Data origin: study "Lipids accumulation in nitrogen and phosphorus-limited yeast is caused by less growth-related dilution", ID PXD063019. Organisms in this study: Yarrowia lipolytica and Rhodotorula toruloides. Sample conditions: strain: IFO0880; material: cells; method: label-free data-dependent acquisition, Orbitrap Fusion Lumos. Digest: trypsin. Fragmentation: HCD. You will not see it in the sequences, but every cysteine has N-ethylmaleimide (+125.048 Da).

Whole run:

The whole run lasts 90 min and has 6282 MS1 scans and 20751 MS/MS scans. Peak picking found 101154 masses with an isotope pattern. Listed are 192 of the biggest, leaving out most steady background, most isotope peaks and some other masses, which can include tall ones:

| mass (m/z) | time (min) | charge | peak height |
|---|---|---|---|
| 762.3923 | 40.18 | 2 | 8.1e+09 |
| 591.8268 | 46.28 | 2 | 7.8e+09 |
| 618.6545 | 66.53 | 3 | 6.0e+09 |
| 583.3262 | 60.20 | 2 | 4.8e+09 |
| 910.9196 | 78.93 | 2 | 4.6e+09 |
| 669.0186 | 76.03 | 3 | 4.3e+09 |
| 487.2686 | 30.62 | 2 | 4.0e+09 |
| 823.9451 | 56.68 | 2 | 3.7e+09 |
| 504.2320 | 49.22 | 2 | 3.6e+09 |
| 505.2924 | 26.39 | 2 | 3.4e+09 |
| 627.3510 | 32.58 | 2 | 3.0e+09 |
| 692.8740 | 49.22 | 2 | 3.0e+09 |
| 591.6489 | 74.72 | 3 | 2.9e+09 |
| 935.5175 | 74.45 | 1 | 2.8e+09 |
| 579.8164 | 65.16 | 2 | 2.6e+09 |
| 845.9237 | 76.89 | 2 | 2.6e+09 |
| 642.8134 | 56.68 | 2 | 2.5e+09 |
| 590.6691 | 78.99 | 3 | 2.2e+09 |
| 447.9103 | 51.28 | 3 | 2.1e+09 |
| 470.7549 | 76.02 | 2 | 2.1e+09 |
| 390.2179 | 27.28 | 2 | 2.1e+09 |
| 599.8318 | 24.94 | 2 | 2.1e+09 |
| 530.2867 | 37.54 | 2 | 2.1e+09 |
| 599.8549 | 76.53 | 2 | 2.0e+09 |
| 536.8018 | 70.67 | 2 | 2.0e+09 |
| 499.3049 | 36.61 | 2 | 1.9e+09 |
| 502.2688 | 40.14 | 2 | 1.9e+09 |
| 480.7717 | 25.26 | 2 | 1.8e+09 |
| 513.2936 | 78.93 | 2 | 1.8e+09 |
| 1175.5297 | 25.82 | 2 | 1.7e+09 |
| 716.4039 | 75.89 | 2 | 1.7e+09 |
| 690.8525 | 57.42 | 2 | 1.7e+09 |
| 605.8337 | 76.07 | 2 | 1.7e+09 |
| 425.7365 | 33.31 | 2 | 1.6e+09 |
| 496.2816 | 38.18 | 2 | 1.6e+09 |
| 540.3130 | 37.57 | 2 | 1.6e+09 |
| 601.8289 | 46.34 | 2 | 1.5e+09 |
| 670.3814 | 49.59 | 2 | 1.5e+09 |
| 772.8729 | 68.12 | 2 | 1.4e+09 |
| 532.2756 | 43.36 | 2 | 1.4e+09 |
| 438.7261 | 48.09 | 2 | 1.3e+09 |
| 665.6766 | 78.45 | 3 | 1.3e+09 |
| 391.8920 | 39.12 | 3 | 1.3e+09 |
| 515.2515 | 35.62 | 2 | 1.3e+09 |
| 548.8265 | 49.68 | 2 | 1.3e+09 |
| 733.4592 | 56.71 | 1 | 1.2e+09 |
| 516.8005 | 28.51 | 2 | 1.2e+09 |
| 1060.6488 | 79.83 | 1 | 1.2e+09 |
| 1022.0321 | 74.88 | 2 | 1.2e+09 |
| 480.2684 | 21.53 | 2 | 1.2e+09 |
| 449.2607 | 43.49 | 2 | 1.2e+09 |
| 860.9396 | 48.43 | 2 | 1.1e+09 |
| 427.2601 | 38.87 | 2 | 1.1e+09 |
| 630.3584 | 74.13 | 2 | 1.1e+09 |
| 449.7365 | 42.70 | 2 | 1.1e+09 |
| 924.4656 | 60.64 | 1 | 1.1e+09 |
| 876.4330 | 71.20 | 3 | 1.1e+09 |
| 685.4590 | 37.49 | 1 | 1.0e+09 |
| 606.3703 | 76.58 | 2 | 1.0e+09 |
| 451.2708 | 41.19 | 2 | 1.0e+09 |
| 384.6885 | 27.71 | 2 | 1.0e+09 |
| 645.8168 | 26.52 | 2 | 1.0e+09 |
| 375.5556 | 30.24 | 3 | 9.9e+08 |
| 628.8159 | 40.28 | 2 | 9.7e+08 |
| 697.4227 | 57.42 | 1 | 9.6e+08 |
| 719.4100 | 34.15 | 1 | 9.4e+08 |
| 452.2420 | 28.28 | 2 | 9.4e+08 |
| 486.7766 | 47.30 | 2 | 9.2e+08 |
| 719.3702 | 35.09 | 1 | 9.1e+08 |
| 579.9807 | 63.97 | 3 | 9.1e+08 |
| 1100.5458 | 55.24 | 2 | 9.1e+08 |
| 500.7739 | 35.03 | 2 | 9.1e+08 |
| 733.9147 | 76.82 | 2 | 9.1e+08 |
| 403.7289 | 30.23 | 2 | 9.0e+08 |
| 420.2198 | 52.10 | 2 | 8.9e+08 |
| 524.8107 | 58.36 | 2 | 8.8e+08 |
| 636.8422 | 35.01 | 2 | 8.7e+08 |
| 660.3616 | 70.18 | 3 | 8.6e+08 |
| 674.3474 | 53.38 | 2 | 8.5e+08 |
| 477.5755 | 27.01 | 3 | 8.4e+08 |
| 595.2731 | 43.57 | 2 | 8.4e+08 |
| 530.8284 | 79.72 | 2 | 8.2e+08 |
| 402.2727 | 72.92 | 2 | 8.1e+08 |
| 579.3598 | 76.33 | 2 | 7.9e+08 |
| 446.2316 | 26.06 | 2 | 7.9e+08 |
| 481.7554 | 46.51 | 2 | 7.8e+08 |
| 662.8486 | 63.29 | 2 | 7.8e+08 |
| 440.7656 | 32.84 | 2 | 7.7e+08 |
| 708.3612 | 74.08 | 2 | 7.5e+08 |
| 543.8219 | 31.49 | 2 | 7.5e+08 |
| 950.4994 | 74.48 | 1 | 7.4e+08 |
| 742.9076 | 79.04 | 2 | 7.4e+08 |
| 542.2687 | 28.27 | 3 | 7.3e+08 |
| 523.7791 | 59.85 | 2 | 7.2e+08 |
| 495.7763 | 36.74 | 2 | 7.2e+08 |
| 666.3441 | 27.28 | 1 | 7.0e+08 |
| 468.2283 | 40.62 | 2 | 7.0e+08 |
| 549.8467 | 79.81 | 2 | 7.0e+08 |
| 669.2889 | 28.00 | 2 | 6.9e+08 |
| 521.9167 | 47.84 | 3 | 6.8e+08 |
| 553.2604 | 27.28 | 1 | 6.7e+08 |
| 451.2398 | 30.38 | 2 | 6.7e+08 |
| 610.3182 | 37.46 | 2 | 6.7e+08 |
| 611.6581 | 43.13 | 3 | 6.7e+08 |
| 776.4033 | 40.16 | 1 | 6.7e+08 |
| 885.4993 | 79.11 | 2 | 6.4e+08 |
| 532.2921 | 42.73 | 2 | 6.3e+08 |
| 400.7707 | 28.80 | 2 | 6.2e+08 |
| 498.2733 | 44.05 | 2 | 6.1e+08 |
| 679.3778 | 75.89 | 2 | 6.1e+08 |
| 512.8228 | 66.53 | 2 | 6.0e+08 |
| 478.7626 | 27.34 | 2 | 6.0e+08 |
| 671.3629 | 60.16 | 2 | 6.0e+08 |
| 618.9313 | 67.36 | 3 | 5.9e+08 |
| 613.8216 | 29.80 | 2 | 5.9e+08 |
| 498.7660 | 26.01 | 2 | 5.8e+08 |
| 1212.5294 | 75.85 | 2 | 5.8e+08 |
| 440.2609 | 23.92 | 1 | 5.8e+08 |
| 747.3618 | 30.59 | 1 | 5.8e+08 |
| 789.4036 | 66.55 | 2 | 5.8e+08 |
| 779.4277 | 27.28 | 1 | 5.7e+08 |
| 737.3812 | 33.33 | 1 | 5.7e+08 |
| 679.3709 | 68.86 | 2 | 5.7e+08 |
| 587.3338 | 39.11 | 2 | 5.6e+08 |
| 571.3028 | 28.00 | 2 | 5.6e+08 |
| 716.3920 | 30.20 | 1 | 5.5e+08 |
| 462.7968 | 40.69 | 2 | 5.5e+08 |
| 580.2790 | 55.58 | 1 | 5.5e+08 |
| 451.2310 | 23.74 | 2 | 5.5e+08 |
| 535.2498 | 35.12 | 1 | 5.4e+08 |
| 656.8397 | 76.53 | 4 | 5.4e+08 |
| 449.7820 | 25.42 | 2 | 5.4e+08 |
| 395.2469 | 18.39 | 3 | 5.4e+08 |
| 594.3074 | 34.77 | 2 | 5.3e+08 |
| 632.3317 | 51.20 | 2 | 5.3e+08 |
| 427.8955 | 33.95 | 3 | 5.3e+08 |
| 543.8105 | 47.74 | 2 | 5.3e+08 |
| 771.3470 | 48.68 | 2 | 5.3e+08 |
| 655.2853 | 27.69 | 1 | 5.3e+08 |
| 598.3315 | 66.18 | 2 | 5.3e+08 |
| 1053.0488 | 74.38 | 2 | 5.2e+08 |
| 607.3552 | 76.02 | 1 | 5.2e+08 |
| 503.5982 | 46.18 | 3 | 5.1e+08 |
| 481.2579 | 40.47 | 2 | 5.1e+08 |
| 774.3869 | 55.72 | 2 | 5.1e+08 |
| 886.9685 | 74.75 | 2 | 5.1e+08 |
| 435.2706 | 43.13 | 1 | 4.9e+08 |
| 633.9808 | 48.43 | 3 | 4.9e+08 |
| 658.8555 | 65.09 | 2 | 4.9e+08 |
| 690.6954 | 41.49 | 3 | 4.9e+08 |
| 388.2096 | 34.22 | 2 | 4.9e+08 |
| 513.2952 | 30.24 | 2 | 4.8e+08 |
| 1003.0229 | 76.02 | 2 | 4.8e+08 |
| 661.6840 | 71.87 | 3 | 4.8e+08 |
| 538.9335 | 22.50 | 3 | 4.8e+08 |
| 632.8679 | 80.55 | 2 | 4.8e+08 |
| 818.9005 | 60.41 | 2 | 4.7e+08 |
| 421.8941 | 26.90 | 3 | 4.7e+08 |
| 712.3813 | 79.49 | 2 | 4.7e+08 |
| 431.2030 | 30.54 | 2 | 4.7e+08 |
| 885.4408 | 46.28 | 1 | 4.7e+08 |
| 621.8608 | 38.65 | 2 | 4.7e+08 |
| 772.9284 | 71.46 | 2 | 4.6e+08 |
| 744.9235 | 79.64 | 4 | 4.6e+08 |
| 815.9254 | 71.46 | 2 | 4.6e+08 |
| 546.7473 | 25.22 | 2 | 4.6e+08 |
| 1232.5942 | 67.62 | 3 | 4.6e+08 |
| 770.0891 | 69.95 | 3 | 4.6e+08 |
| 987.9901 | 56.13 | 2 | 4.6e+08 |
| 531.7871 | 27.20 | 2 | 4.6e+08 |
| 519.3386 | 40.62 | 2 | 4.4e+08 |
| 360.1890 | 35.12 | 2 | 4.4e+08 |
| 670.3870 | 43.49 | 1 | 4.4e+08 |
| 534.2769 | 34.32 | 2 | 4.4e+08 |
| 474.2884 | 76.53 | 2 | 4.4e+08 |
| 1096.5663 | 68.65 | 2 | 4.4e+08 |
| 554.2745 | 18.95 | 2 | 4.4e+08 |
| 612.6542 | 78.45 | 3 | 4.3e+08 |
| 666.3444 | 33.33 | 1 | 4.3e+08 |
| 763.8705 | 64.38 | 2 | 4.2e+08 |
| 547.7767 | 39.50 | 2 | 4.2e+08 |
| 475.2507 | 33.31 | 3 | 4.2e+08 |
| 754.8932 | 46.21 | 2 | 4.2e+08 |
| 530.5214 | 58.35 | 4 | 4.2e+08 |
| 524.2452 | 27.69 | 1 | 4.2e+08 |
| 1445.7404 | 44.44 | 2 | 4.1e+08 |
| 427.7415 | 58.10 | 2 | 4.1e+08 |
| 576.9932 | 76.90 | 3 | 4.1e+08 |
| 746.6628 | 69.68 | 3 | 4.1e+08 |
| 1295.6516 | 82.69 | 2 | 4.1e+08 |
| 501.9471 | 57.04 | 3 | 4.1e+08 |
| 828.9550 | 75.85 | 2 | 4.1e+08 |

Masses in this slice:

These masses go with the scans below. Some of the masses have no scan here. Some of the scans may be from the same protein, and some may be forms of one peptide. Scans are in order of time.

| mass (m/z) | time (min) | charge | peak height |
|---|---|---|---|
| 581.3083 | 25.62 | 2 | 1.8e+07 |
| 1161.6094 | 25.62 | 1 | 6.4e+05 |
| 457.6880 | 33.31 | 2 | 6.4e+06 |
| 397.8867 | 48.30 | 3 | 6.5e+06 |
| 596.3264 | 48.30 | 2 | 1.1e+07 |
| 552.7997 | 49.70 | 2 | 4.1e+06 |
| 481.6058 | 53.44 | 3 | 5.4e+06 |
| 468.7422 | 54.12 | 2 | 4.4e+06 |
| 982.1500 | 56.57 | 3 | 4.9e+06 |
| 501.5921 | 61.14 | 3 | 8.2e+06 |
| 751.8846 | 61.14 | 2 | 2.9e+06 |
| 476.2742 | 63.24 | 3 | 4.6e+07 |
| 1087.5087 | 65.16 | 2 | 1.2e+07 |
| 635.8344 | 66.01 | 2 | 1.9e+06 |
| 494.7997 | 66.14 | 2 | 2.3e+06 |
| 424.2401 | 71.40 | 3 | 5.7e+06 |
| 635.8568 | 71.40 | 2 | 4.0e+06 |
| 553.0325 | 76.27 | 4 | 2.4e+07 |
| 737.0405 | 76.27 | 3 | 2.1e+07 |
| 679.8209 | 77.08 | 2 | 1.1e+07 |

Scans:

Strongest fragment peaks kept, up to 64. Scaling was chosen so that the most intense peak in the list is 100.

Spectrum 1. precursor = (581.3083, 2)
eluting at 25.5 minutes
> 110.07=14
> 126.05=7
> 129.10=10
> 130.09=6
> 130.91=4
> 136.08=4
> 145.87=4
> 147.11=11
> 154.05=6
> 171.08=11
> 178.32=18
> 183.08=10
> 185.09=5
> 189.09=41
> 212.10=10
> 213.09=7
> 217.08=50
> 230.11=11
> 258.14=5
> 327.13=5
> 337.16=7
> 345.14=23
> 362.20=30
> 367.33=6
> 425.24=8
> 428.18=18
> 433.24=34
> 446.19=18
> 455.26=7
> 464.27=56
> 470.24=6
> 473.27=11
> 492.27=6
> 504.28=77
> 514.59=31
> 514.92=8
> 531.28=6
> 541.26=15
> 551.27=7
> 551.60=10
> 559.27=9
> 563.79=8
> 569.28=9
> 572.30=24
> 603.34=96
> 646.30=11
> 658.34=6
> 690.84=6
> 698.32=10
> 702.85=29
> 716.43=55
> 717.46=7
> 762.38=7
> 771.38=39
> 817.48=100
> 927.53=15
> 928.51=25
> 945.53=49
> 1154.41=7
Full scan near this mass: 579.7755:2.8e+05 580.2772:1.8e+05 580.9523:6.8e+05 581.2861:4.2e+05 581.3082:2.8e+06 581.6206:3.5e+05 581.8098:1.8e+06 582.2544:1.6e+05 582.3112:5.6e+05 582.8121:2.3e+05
Ion assignments: y8 = 817.48; y6 = 603.34; y5 = 504.28; y9-H2O(2+) = 464.27; y7 = 716.43; b2 = 217.08; y9 = 945.53; a2 = 189.09; y4 = 433.24; y3 = 362.20; y9-NH3 = 928.51; precursor-H2O(2+) = 572.30; b3 = 345.14; b4 = 446.19; b4-H2O = 428.18; b5-H2O = 541.26; y9-H2O = 927.53; y1 = 147.11; y9(2+) = 473.27; int(QT) = 230.11; int(QT-H2O) = 212.10; y1-H2O = 129.10; b5 = 559.27; b6 = 658.34; y1-NH3 = 130.09; a5 = 531.28; b3-H2O = 327.13; y2-NH3 = 258.14
Leading candidate: SEQTLVAASQK
Conf.: 99%

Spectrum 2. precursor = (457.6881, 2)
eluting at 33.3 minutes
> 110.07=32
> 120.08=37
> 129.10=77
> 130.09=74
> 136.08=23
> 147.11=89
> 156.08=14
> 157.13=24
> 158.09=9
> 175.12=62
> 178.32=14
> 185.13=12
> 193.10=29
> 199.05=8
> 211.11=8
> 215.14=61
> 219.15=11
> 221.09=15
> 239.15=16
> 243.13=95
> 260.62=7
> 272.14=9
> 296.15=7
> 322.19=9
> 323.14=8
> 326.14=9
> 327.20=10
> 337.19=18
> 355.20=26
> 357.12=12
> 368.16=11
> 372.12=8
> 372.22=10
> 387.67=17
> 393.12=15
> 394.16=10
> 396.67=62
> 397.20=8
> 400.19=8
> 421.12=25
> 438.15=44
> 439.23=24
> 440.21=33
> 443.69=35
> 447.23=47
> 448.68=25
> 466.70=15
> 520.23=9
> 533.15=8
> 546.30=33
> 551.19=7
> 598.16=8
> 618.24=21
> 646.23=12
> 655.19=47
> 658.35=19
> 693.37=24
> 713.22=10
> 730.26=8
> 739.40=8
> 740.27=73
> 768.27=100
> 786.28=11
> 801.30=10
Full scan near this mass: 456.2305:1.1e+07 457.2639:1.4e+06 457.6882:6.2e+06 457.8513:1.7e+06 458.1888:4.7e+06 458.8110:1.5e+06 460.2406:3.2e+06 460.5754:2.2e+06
Ion assignments: none made
Leading candidate: no confident match

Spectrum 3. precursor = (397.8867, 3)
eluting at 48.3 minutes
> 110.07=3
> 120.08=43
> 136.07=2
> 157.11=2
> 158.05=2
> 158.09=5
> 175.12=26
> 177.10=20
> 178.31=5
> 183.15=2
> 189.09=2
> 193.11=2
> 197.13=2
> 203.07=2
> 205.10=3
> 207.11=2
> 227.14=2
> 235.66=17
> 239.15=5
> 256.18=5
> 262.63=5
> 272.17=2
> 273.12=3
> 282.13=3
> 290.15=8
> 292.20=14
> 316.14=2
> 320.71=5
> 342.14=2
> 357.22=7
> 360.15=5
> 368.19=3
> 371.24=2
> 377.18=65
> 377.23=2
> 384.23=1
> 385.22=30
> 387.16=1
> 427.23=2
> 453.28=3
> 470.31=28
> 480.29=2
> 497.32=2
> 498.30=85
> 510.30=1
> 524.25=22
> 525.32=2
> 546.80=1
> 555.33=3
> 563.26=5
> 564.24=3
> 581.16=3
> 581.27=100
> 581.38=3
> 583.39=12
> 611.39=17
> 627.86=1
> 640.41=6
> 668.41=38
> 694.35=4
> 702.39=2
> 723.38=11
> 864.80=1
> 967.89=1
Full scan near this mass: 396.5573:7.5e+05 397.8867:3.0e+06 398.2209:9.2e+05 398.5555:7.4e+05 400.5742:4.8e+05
Ion assignments: y5 = 581.27; b4 = 498.30; y3 = 377.18; b2-NH3(2+) = 120.08; b6 = 668.41; b3 = 385.22; a4 = 470.31; y1 = 175.12; y4 = 524.25; int(GF-CO) = 177.10; b5 = 611.39; a5 = 583.39; y2 = 290.15; a3 = 357.22; a6 = 640.41; b2-NH3 = 239.15; y5-H2O = 563.26; y4(2+) = 262.63; y1-NH3 = 158.09; b2 = 256.18; y3-NH3 = 360.15; y6 = 694.35; int(GF) = 205.10; y5-H2O(2+) = 282.13; b3-NH3 = 368.19; y2-NH3 = 273.12; y5-NH3 = 564.24; b4-H2O = 480.29; b3(2+) = 193.11; int(SD) = 203.07; y3(2+) = 189.09; y1-H2O = 157.11
Leading candidate: VRELLGFSDR
Conf.: 99%

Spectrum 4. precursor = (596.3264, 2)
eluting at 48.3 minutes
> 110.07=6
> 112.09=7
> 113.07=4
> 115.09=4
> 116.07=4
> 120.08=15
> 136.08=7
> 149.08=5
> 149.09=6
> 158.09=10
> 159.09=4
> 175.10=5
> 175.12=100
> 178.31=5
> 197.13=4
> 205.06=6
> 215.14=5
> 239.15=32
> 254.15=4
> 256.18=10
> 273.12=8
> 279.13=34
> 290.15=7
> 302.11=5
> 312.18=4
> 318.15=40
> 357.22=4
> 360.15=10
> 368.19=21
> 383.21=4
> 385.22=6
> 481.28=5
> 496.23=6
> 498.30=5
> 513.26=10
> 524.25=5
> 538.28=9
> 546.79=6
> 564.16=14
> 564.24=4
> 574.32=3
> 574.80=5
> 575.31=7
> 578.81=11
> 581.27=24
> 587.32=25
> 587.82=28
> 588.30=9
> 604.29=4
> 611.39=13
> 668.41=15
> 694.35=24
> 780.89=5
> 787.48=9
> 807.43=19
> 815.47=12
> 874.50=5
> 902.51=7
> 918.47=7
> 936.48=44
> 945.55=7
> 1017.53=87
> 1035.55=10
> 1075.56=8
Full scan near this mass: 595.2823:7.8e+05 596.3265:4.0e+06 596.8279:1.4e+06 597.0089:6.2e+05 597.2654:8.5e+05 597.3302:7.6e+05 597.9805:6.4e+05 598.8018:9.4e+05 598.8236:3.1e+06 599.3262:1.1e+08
Same neutral mass as scan 3, at another charge and at about the same time. Recurring here: scan 3's b3, b4, b5, b6, y1, y4, y5 and y6.
Ion assignments: y1 = 175.12; b9 = 1017.53; y8 = 936.48; b2-NH3 = 239.15; precursor-NH3(2+) = 587.82; precursor-H2O(2+) = 587.32; y5 = 581.27; y6 = 694.35; b3-NH3 = 368.19; y7 = 807.43; b6 = 668.41; imm(F) = 120.08; b5 = 611.39; b7 = 815.47; y1-NH3 = 158.09; y3-NH3 = 360.15; b2 = 256.18; y9-NH3(2+) = 538.28; a7 = 787.48; y9-NH3 = 1075.56; y2-NH3 = 273.12; y8-H2O = 918.47; b8 = 902.51; imm(R-NH3) = 112.09; b3 = 385.22; y9(2+) = 546.79; b4-NH3 = 481.28; y4 = 524.25; b4 = 498.30; a3 = 357.22; y5-NH3 = 564.24
Leading candidate: VRELLGFSDR
Conf.: 99%

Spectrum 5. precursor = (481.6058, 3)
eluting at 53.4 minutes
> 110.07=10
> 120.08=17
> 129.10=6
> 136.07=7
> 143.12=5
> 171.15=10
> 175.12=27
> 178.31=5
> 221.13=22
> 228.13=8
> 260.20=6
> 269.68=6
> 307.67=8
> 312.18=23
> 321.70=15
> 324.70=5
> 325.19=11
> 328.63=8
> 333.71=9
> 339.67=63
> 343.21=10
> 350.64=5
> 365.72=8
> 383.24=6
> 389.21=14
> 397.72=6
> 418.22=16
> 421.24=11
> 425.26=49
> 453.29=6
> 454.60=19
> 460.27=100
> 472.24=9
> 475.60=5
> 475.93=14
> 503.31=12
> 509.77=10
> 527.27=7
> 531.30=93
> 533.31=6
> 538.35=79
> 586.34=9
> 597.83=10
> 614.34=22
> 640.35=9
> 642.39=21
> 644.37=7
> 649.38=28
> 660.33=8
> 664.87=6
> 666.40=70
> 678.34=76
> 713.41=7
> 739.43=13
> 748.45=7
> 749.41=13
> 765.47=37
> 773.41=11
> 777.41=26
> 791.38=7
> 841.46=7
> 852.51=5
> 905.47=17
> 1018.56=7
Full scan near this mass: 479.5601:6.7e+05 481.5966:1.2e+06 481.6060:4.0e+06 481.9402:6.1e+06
Ion assignments: precursor-CH4SO(3+) = 460.27; b5 = 531.30; y4 = 538.35; b6 = 678.34; y5 = 666.40; b6(2+) = 339.67; y3 = 425.26; y6 = 765.47; y5-NH3 = 649.38; y1 = 175.12; b7 = 777.41; y2 = 312.18; b6-CH4SO = 614.34; imm(F) = 120.08; b8 = 905.47; b4 = 418.22; precursor-NH3(3+) = 475.93; b7(2+) = 389.21; a7 = 749.41; a5 = 503.31; y5-NH3(2+) = 325.19; imm(H) = 110.07; b9(2+) = 509.77; y5(2+) = 333.71; b6-H2O = 660.33; int(VQ) = 228.13; b9 = 1018.56; b7-CH4SO = 713.41; b8-CH4SO = 841.46; y6-NH3 = 748.45; y6(2+) = 383.24; y4(2+) = 269.68; precursor-H2O(3+) = 475.60
Leading candidate: RFGGLM(ox)VQLLHR
Conf.: 99%

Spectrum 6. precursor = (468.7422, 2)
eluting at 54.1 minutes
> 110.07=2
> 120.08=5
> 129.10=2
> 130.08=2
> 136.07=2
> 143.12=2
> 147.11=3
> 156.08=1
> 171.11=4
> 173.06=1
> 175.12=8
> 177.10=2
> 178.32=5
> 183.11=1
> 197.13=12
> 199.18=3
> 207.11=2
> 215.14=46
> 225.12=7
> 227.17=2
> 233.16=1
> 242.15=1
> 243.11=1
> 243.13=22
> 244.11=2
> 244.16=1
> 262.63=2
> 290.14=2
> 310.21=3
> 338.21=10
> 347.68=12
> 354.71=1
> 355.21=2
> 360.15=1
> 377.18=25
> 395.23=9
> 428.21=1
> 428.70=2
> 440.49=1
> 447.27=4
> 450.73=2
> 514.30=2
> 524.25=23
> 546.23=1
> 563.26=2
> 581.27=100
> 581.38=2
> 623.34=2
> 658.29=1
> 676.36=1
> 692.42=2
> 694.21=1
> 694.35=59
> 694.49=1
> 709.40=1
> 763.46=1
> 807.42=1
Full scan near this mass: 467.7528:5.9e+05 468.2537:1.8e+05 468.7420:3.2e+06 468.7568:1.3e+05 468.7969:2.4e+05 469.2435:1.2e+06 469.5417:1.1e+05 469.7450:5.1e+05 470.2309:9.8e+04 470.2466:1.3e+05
Against scan 4, this peptide measures about 255.17 Da lighter. The peaks in common include scan 4's y1, y4, y5 and y6. Shifted by that mass: that scan's b4 to 243.13 (b2 here).
Ion assignments: y5 = 581.27; y6 = 694.35; a2 = 215.14; y3 = 377.18; y4 = 524.25; b2 = 243.13; y6(2+) = 347.68; b3-H2O = 338.21; b4-H2O = 395.23; y1 = 175.12; b2-H2O = 225.12; imm(F) = 120.08; int(LG) = 171.11; int(LL-CO) = 199.18; y2 = 290.14; int(LL) = 227.17; y4(2+) = 262.63; int(LG-CO) = 143.12; y3-NH3 = 360.15
Leading candidate: ELLGFSDR
Conf.: 99%

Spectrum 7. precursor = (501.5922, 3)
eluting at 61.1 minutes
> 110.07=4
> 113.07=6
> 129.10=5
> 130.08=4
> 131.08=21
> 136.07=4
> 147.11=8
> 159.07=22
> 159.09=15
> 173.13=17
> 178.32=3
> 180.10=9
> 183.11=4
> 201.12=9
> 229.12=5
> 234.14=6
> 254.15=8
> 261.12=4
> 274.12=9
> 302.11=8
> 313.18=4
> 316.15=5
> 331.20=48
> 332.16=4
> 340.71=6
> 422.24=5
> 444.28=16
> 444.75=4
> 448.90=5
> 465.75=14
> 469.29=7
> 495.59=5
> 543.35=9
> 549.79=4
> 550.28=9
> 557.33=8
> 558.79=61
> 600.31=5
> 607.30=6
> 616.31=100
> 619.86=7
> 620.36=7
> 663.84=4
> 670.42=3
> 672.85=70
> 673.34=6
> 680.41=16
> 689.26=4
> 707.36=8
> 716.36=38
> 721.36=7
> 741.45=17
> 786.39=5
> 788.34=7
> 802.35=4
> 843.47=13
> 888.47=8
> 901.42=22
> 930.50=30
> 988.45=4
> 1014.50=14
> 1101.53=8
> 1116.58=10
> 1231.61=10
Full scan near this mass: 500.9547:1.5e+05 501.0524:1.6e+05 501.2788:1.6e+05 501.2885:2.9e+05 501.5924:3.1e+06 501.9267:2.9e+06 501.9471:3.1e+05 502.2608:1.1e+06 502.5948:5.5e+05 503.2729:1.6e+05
Ion assignments: y10(2+) = 616.31; y11(2+) = 672.85; y9(2+) = 558.79; y3 = 331.20; y12(2+) = 716.36; y8 = 930.50; b2 = 159.07; a2 = 131.08; int(SL-CO) = 173.13; y6 = 680.41; y4 = 444.28; imm(W) = 159.09; y8(2+) = 465.75; y7 = 843.47; y9 = 1116.58; y10 = 1231.61; int(SL) = 201.12; y9-NH3(2+) = 550.28; int(WS) = 274.12; y5 = 543.35; b3-H2O = 254.15; y1 = 147.11; y12-H2O(2+) = 707.36; int(DW) = 302.11; y2 = 234.14; y10-H2O(2+) = 607.30; y6(2+) = 340.71; y1-H2O = 129.10; int(LD) = 229.12; y11(3+) = 448.90; y7(2+) = 422.24; precursor-H2O(3+) = 495.59; int(SLD) = 316.15; y11-H2O(2+) = 663.84; y3-H2O = 313.18; int(SL-H2O) = 183.11; imm(Y) = 136.07; y9-H2O(2+) = 549.79; y1-NH3 = 130.08; imm(H) = 110.07
Leading candidate: ASLDWSYHVLPSK
Conf.: 99%

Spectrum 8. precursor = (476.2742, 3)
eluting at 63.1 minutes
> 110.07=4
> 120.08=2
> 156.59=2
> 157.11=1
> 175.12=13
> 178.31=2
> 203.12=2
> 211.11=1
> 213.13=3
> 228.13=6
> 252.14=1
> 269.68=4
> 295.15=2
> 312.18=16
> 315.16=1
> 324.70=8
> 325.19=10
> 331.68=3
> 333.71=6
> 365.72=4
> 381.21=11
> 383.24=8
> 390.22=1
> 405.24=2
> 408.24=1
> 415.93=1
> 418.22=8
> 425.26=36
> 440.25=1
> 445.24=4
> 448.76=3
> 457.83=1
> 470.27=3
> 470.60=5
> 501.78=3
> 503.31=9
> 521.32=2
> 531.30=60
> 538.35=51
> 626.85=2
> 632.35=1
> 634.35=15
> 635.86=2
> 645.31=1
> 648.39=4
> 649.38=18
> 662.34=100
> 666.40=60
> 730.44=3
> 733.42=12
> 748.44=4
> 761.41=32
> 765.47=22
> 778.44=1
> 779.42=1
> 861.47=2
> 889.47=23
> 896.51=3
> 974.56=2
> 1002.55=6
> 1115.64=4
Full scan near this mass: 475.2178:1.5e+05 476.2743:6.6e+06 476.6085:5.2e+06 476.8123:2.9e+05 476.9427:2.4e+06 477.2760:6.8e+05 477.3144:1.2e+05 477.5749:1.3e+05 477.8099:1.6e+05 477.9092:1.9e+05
Relative to scan 5, the neutral mass is about 15.99 Da lighter. Shared peaks include scan 5's y2, y3, y4, y4(2+), y5, y5(2+), y6 and y6(2+). Moved by the same mass, divided by the ion's charge: scan 5's b6 to 662.34, b6(2+) to 331.68, b7 to 761.41, b7(2+) to 381.21, b8 to 889.47.
Ion assignments: b6 = 662.34; y5 = 666.40; b5 = 531.30; y4 = 538.35; y3 = 425.26; b7 = 761.41; b8 = 889.47; y6 = 765.47; y5-NH3 = 649.38; y2 = 312.18; a6 = 634.35; y1 = 175.12; a7 = 733.42; b7(2+) = 381.21; y5-NH3(2+) = 325.19; a5 = 503.31; b4 = 418.22; y6(2+) = 383.24; int(VQ) = 228.13; y5(2+) = 333.71; b9 = 1002.55; precursor-NH3(3+) = 470.60; b10 = 1115.64; b8(2+) = 445.24; y6-NH3 = 748.44; y4(2+) = 269.68; imm(H) = 110.07; b6(2+) = 331.68; y7(2+) = 448.76; b9(2+) = 501.78; y7 = 896.51; precursor-H2O(3+) = 470.27; y3(2+) = 213.13; a8 = 861.47; y2-NH3 = 295.15; y11(2+) = 635.86; b11(2+) = 626.85; y2(2+) = 156.59; imm(F) = 120.08; y4-NH3 = 521.32; a9 = 974.56; y1-H2O = 157.11; y3-NH3 = 408.24; y7-NH3(2+) = 440.25; b6-NH3 = 645.31; a4 = 390.22
Leading candidate: RFGGLMVQLLHR
Conf.: 99%

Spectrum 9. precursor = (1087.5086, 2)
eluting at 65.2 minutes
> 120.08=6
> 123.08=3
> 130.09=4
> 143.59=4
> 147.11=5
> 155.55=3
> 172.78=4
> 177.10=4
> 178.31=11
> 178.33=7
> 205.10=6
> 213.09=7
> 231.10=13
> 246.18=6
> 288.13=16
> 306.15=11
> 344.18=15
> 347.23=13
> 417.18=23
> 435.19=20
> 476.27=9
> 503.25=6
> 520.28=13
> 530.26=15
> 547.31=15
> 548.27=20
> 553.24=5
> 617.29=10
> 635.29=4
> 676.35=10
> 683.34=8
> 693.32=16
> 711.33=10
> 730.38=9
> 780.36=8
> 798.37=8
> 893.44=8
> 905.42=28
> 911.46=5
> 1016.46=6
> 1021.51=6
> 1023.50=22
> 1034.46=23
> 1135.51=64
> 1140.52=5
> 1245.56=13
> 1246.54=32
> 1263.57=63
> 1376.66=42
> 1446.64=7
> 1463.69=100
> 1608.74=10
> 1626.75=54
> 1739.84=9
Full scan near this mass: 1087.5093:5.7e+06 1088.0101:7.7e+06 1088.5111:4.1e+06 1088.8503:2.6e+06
Ion assignments: y13 = 1463.69; y10 = 1135.51; y11 = 1263.57; y14 = 1626.75; y12 = 1376.66; y11-NH3 = 1246.54; y8 = 905.42; y9 = 1034.46; b4-H2O = 417.18; b5 = 548.27; b4 = 435.19; b6-H2O = 693.32; b3-H2O = 288.13; b5-H2O = 530.26; y5 = 547.31; int(TEL) = 344.18; a5 = 520.28; y3 = 347.23; y11-H2O = 1245.56; int(TE) = 231.10; b3 = 306.15; b6 = 711.33; y14-H2O = 1608.74; y6 = 676.35; y15 = 1739.84; y4 = 476.27; b8-H2O = 893.44; b7-H2O = 780.36; b7 = 798.37; a6 = 683.34; int(TE-H2O) = 213.09; b2 = 205.10; y2 = 246.18; imm(F) = 120.08; b9-H2O = 1021.51; b8 = 911.46; y1 = 147.11; a2 = 177.10; y1-NH3 = 130.09
Leading candidate: GFTELYSLQTENDEAETVK
Conf.: 99%

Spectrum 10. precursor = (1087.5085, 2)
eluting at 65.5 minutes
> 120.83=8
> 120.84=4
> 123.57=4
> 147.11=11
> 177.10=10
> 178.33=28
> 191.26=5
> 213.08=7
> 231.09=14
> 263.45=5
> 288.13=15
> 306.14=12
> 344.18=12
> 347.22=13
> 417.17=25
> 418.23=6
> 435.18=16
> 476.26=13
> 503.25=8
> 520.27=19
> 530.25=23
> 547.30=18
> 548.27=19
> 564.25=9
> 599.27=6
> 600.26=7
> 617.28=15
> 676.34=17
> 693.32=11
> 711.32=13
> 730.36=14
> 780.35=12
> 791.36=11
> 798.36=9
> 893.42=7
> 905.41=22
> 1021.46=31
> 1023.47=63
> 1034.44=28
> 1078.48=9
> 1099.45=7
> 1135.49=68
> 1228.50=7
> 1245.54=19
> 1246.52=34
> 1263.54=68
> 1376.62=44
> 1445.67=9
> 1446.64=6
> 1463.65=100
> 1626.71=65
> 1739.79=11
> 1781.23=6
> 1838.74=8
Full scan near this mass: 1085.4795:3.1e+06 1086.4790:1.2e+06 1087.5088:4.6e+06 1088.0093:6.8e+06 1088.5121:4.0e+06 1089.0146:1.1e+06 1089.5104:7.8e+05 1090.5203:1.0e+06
The same precursor as scan 9 and at about the same time. The peaks in common include that scan's y1, y3, y4, y5, y6, y8, y9 and y10.
Ion assignments: y13 = 1463.65; y10 = 1135.49; y11 = 1263.54; y14 = 1626.71; y12 = 1376.62; y11-NH3 = 1246.52; y9 = 1034.44; b4-H2O = 417.17; b5-H2O = 530.25; y8 = 905.41; b5 = 548.27; y11-H2O = 1245.54; a5 = 520.27; y5 = 547.30; y6 = 676.34; b4 = 435.18; b3-H2O = 288.13; b6 = 711.32; y4 = 476.26; y3 = 347.22; int(TEL) = 344.18; b7-H2O = 780.35; b3 = 306.14; y7 = 791.36; y1 = 147.11; b6-H2O = 693.32; y15 = 1739.79; a2 = 177.10; b7 = 798.36; precursor-H2O(2+) = 1078.48; y13-H2O = 1445.67; b8-H2O = 893.42; y13-NH3 = 1446.64
Leading candidate: GFTELYSLQTENDEAETVK
Conf.: 99%

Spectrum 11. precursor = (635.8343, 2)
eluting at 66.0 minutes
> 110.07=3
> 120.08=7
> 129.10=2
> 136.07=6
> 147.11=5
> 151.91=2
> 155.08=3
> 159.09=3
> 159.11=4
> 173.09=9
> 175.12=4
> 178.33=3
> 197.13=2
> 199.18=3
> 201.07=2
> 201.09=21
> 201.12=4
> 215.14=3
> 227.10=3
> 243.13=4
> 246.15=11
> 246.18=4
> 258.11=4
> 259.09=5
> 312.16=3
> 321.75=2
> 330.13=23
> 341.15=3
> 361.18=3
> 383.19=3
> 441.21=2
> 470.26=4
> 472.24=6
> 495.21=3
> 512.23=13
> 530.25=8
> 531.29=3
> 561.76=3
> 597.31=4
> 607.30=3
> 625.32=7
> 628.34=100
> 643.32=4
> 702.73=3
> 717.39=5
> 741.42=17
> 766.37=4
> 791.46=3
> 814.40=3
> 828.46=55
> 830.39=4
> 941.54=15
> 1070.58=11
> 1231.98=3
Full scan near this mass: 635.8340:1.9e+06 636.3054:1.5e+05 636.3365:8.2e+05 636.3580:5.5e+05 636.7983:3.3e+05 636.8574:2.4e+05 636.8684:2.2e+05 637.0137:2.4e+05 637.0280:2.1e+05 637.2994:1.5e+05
Ion assignments: y6 = 628.34; y8 = 828.46; b3 = 330.13; b2 = 201.09; y7 = 741.42; y9 = 941.54; b5-H2O = 512.23; y10 = 1070.58; y2 = 246.15; a2 = 173.09; b5 = 530.25; b6-H2O = 625.32; int(EE) = 259.09; b6 = 643.32; int(LS) = 201.12; y1 = 175.12; int(EL) = 243.13; int(EL-CO) = 215.14; y3 = 361.18; int(PG) = 155.08; int(PGLD) = 383.19; y5 = 531.29
Leading candidate: AEELSLPGLDAR
Conf.: 99%

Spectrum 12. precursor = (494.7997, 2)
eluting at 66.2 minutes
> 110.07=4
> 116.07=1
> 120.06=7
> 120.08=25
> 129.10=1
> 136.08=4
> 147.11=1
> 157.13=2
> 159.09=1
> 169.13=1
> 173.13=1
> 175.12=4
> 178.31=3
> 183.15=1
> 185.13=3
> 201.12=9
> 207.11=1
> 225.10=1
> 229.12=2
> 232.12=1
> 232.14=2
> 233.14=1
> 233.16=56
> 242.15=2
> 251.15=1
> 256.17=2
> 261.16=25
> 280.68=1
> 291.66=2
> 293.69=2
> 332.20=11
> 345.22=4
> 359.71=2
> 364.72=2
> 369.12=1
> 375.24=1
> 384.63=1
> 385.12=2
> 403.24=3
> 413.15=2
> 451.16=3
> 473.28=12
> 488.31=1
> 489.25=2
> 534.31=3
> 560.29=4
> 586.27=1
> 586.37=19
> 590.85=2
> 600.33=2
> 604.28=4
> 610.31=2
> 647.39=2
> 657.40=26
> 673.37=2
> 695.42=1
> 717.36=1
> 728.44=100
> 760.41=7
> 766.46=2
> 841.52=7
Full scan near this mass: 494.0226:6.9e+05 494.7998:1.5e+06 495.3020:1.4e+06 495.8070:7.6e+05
Ion assignments: y7 = 728.44; a2 = 233.16; y6 = 657.40; imm(F) = 120.08; b2 = 261.16; y5 = 586.37; y4 = 473.28; b3 = 332.20; y8 = 841.52; y1 = 175.12; y3 = 345.22; int(LA) = 185.13; b4 = 403.24; y2 = 232.14; y7(2+) = 364.72; int(LQ) = 242.15; int(LAA) = 256.17; y5(2+) = 293.69; int(LA-CO) = 157.13; a4 = 375.24
Leading candidate: FLAALQLGR
Conf.: 99%

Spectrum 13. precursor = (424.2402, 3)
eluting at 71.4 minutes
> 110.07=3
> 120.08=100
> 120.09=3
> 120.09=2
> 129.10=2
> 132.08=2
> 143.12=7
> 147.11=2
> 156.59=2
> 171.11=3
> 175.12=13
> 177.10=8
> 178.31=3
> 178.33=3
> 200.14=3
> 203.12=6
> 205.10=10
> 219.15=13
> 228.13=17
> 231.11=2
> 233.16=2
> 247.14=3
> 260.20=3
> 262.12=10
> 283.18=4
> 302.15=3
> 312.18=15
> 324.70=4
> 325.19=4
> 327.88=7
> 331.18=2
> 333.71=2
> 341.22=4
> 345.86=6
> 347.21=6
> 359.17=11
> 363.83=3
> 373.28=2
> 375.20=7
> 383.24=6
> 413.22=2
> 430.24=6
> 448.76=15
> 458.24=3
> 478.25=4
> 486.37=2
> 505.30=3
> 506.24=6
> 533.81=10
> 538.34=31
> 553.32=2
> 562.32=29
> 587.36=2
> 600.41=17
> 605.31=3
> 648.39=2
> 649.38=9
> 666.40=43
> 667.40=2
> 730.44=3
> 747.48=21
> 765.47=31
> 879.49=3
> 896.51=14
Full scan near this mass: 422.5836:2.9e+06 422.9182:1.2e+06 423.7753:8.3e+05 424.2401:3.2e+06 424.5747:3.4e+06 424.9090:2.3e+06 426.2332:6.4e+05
Compared with scan 8, the neutral mass is about 156.10 Da lighter. Recurring here: that scan's y2(2+), y4, y5, y5(2+), y6, y6(2+), y7 and y7(2+). Moved by the same mass: that scan's b4 to 262.12 (b3 here), b5 to 375.20 (b4 here), b6 to 506.24 (b5 here), b7 to 605.31 (b6 here).
Ion assignments: imm(F) = 120.08; y5 = 666.40; y6 = 765.47; y4 = 538.34; y10(2+) = 562.32; int(VQ) = 228.13; y2 = 312.18; y7(2+) = 448.76; y7 = 896.51; y1 = 175.12; int(MVQ) = 359.17; b2 = 205.10; b3 = 262.12; y9(2+) = 533.81; y5-NH3 = 649.38; a2 = 177.10; b4 = 375.20; int(GL-CO) = 143.12; int(MV-CO) = 203.12; b5 = 506.24; y6(2+) = 383.24; a4 = 347.21; int(VQL) = 341.22; y5-NH3(2+) = 325.19; a5 = 478.25; int(VQ-CO) = 200.14; y7-NH3 = 879.49; int(GLM) = 302.15; y8(2+) = 505.30; int(GL) = 171.11; b6 = 605.31; imm(H) = 110.07; int(MV) = 231.11; y5(2+) = 333.71; y2(2+) = 156.59
Leading candidate: FGGLMVQLLHR
Conf.: 99%

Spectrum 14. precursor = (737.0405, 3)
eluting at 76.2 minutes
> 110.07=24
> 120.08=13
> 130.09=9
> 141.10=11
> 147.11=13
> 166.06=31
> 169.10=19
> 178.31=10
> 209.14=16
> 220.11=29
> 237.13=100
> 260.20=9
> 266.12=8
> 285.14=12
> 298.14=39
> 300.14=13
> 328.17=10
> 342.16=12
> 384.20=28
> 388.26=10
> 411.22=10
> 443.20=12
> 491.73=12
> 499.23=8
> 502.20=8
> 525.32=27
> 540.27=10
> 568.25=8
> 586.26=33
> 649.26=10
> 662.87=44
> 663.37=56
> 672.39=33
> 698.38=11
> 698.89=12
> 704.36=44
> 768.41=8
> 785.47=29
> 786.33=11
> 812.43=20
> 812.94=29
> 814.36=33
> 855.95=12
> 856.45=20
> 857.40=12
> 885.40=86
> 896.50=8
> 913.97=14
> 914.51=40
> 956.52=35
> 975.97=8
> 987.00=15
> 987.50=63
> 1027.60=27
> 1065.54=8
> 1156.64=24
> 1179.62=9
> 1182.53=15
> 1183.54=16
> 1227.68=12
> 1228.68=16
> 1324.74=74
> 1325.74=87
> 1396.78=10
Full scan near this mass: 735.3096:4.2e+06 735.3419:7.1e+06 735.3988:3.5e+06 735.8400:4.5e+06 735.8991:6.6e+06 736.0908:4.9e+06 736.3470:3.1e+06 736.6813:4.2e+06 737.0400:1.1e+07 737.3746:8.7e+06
Ion assignments: b2 = 237.13; y11+i = 1325.74; b8 = 885.40; y11 = 1324.74; y11(2+)+i = 663.37; y11(2+) = 662.87; y7 = 914.51; int(PAE) = 298.14; y5 = 672.39; b7 = 814.36; b5 = 586.26; y14(2+)+i = 812.94; y6 = 785.47; b3 = 384.20; y4 = 525.32; y8 = 1027.60; y9 = 1156.64; imm(H) = 110.07; y15(2+)+i = 856.45; y14(2+) = 812.43; int(AP) = 169.10; a2 = 209.14; y10+i = 1228.68; b11+i = 1183.54; y17(2+) = 987.00; b11 = 1182.53; int(PMA) = 300.14; y1 = 147.11; imm(F) = 120.08; a8 = 857.40; b9(2+) = 491.73; y10 = 1227.68; y12(2+)+i = 698.89; b6(2+) = 342.16; b8(2+) = 443.20; int(HF) = 285.14; y15(2+) = 855.95; y12(2+) = 698.38; int(AP-CO) = 141.10; int(PAELE) = 540.27; y3 = 388.26; int(PAEL) = 411.22; y2 = 260.20; y1-NH3 = 130.09; int(HQ) = 266.12; b4 = 499.23; b5-H2O = 568.25; y7-H2O = 896.50
Leading candidate: VHFDSPMAPAELEIFHQIK
Conf.: 99%

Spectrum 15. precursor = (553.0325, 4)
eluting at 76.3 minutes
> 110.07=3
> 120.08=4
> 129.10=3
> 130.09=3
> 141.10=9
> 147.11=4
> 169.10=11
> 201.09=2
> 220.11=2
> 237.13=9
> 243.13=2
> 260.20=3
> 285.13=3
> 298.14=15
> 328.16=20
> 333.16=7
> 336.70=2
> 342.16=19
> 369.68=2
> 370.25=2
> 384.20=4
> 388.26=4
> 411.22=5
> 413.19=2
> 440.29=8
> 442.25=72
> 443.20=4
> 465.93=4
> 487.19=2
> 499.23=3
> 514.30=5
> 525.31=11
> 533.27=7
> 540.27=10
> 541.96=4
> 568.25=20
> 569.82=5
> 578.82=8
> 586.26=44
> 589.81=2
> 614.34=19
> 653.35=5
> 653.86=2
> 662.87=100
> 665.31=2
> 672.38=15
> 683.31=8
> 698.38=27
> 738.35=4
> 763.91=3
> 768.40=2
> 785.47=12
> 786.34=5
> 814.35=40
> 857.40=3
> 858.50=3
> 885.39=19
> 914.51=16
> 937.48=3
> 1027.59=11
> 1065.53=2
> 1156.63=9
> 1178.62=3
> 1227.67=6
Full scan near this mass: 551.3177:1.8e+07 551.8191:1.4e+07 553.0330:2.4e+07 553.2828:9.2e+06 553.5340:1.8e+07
The same neutral mass as scan 14, in a different charge state and at about the same time. The peaks in common include scan 14's y5, y6, y7, y8, y9, y10, y11(2+) and y12(2+).
Ion assignments: y11(2+) = 662.87; y11(3+) = 442.25; b5 = 586.26; b7 = 814.35; y12(2+) = 698.38; b5-H2O = 568.25; b8 = 885.39; b6(2+) = 342.16; y10(2+) = 614.34; y7 = 914.51; y5 = 672.38; int(PAE) = 298.14; y6 = 785.47; int(AP) = 169.10; y4 = 525.31; y8 = 1027.59; int(PAELE) = 540.27; y9 = 1156.63; b2 = 237.13; int(AP-CO) = 141.10; y9(2+) = 578.82; b6 = 683.31; b6-H2O(2+) = 333.16; y10 = 1227.67; int(PAEL) = 411.22; int(PAELEI) = 653.35; y9-H2O(2+) = 569.82; y8(2+) = 514.30; y3 = 388.26; b8(2+) = 443.20; imm(F) = 120.08; y1 = 147.11; y12(3+) = 465.93; b3 = 384.20; y14(3+) = 541.96; y13(2+) = 763.91; b4 = 499.23; y2 = 260.20; a8 = 857.40; y1-NH3 = 130.09; imm(H) = 110.07; y1-H2O = 129.10; int(HF) = 285.13; int(EL) = 243.13; y5(2+) = 336.70; int(AE) = 201.09; y3-H2O = 370.25; y11-H2O(2+) = 653.86; int(FHQ) = 413.19; b6-H2O = 665.31; int(HFDS) = 487.19
Leading candidate: VHFDSPMAPAELEIFHQIK
Conf.: 99%

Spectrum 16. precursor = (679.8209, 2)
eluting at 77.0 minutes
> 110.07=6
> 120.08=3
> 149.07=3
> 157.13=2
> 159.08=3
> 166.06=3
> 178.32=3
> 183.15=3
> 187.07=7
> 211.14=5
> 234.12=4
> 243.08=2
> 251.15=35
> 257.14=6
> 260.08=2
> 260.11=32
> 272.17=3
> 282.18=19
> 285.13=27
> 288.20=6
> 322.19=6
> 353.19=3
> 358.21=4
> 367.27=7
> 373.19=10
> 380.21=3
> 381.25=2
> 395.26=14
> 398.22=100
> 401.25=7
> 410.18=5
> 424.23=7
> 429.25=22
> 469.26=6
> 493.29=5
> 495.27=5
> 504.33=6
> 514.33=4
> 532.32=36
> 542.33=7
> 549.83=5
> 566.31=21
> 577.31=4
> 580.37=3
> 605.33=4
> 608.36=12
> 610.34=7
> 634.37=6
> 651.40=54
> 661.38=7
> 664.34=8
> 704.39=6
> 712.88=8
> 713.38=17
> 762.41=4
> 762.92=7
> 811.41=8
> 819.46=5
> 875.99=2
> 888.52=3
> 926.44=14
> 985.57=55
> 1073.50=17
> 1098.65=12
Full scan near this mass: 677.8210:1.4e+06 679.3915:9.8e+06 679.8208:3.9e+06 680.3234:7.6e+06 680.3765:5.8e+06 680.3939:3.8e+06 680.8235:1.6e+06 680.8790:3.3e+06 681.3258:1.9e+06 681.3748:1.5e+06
Ion assignments: y9 = 1073.50; y8 = 926.44; y7 = 811.41; y6 = 664.34; b2 = 187.07; y5 = 577.31; y2 = 272.17; imm(F) = 120.08; a2 = 159.08
Leading candidate: GEVFDFSSFAPR
Conf.: 90%
Probable co-eluting peptide: MQLPAIVTTDLR (2+), giving b2 = 260.11; y2 = 288.20; b3 = 373.19; y5 = 605.33; y6 = 704.39; y9 = 985.57; y10 = 1098.65

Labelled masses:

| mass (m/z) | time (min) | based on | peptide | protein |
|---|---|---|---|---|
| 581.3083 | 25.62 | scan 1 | SEQTLVAASQK | chitin synthase (A0A2T0AIQ8) |
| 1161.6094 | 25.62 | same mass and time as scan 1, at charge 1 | SEQTLVAASQK | chitin synthase (A0A2T0AIQ8) |
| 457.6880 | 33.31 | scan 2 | unknown | - |
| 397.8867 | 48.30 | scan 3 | VRELLGFSDR | chitin synthase (A0A2T0AIQ8) |
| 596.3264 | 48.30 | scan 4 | VRELLGFSDR | chitin synthase (A0A2T0AIQ8) |
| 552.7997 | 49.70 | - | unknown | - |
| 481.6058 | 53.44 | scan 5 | RFGGLM(ox)VQLLHR | RHTO0S08e00540g1_1 (A0A061B1K1) |
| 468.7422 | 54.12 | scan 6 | ELLGFSDR | chitin synthase (A0A2T0AIQ8) |
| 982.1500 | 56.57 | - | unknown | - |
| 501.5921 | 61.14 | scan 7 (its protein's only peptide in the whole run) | ASLDWSYHVLPSK | Zeta toxin domain-containing protein (A0A0K3CE01) (rests on one peptide) |
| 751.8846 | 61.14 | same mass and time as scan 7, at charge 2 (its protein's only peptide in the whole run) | ASLDWSYHVLPSK | Zeta toxin domain-containing protein (A0A0K3CE01) (rests on one peptide) |
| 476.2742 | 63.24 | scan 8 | RFGGLMVQLLHR | RHTO0S08e00540g1_1 (A0A061B1K1) |
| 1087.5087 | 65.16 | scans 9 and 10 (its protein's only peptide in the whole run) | GFTELYSLQTENDEAETVK | Uncharacterized protein (A0A0K3CDJ4) (rests on one peptide) |
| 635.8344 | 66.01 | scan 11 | AEELSLPGLDAR | chitin synthase (A0A2T0AIQ8) |
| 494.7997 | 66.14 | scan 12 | FLAALQLGR | chitin synthase (A0A2T0AIQ8) |
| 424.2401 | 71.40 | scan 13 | FGGLMVQLLHR | RHTO0S08e00540g1_1 (A0A061B1K1) |
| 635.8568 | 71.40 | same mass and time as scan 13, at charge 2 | FGGLMVQLLHR | RHTO0S08e00540g1_1 (A0A061B1K1) |
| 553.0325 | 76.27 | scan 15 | VHFDSPMAPAELEIFHQIK | chitin synthase (A0A2T0AIQ8) |
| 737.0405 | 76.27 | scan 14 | VHFDSPMAPAELEIFHQIK | chitin synthase (A0A2T0AIQ8) |
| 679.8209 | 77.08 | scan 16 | GEVFDFSSFAPR | chitin synthase (A0A2T0AIQ8) |

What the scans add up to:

- Scans 1, 3, 4, 6, 11, 12, 14, 15 and 16: 7 peptides of chitin synthase (AAT19DRAFT_8908, A0A2T0AIQ8). These scans cover residues 451-462, 607-617, 761-770, 1028-1039, 1263-1271 and 1416-1434 of its 1976 residues.
- Scans 5, 8 and 13: 2 peptides of RHTO0S08e00540g1_1 (RHTO0S_08e00540g, A0A061B1K1). These scans cover residues 182-193 of its 298 residues.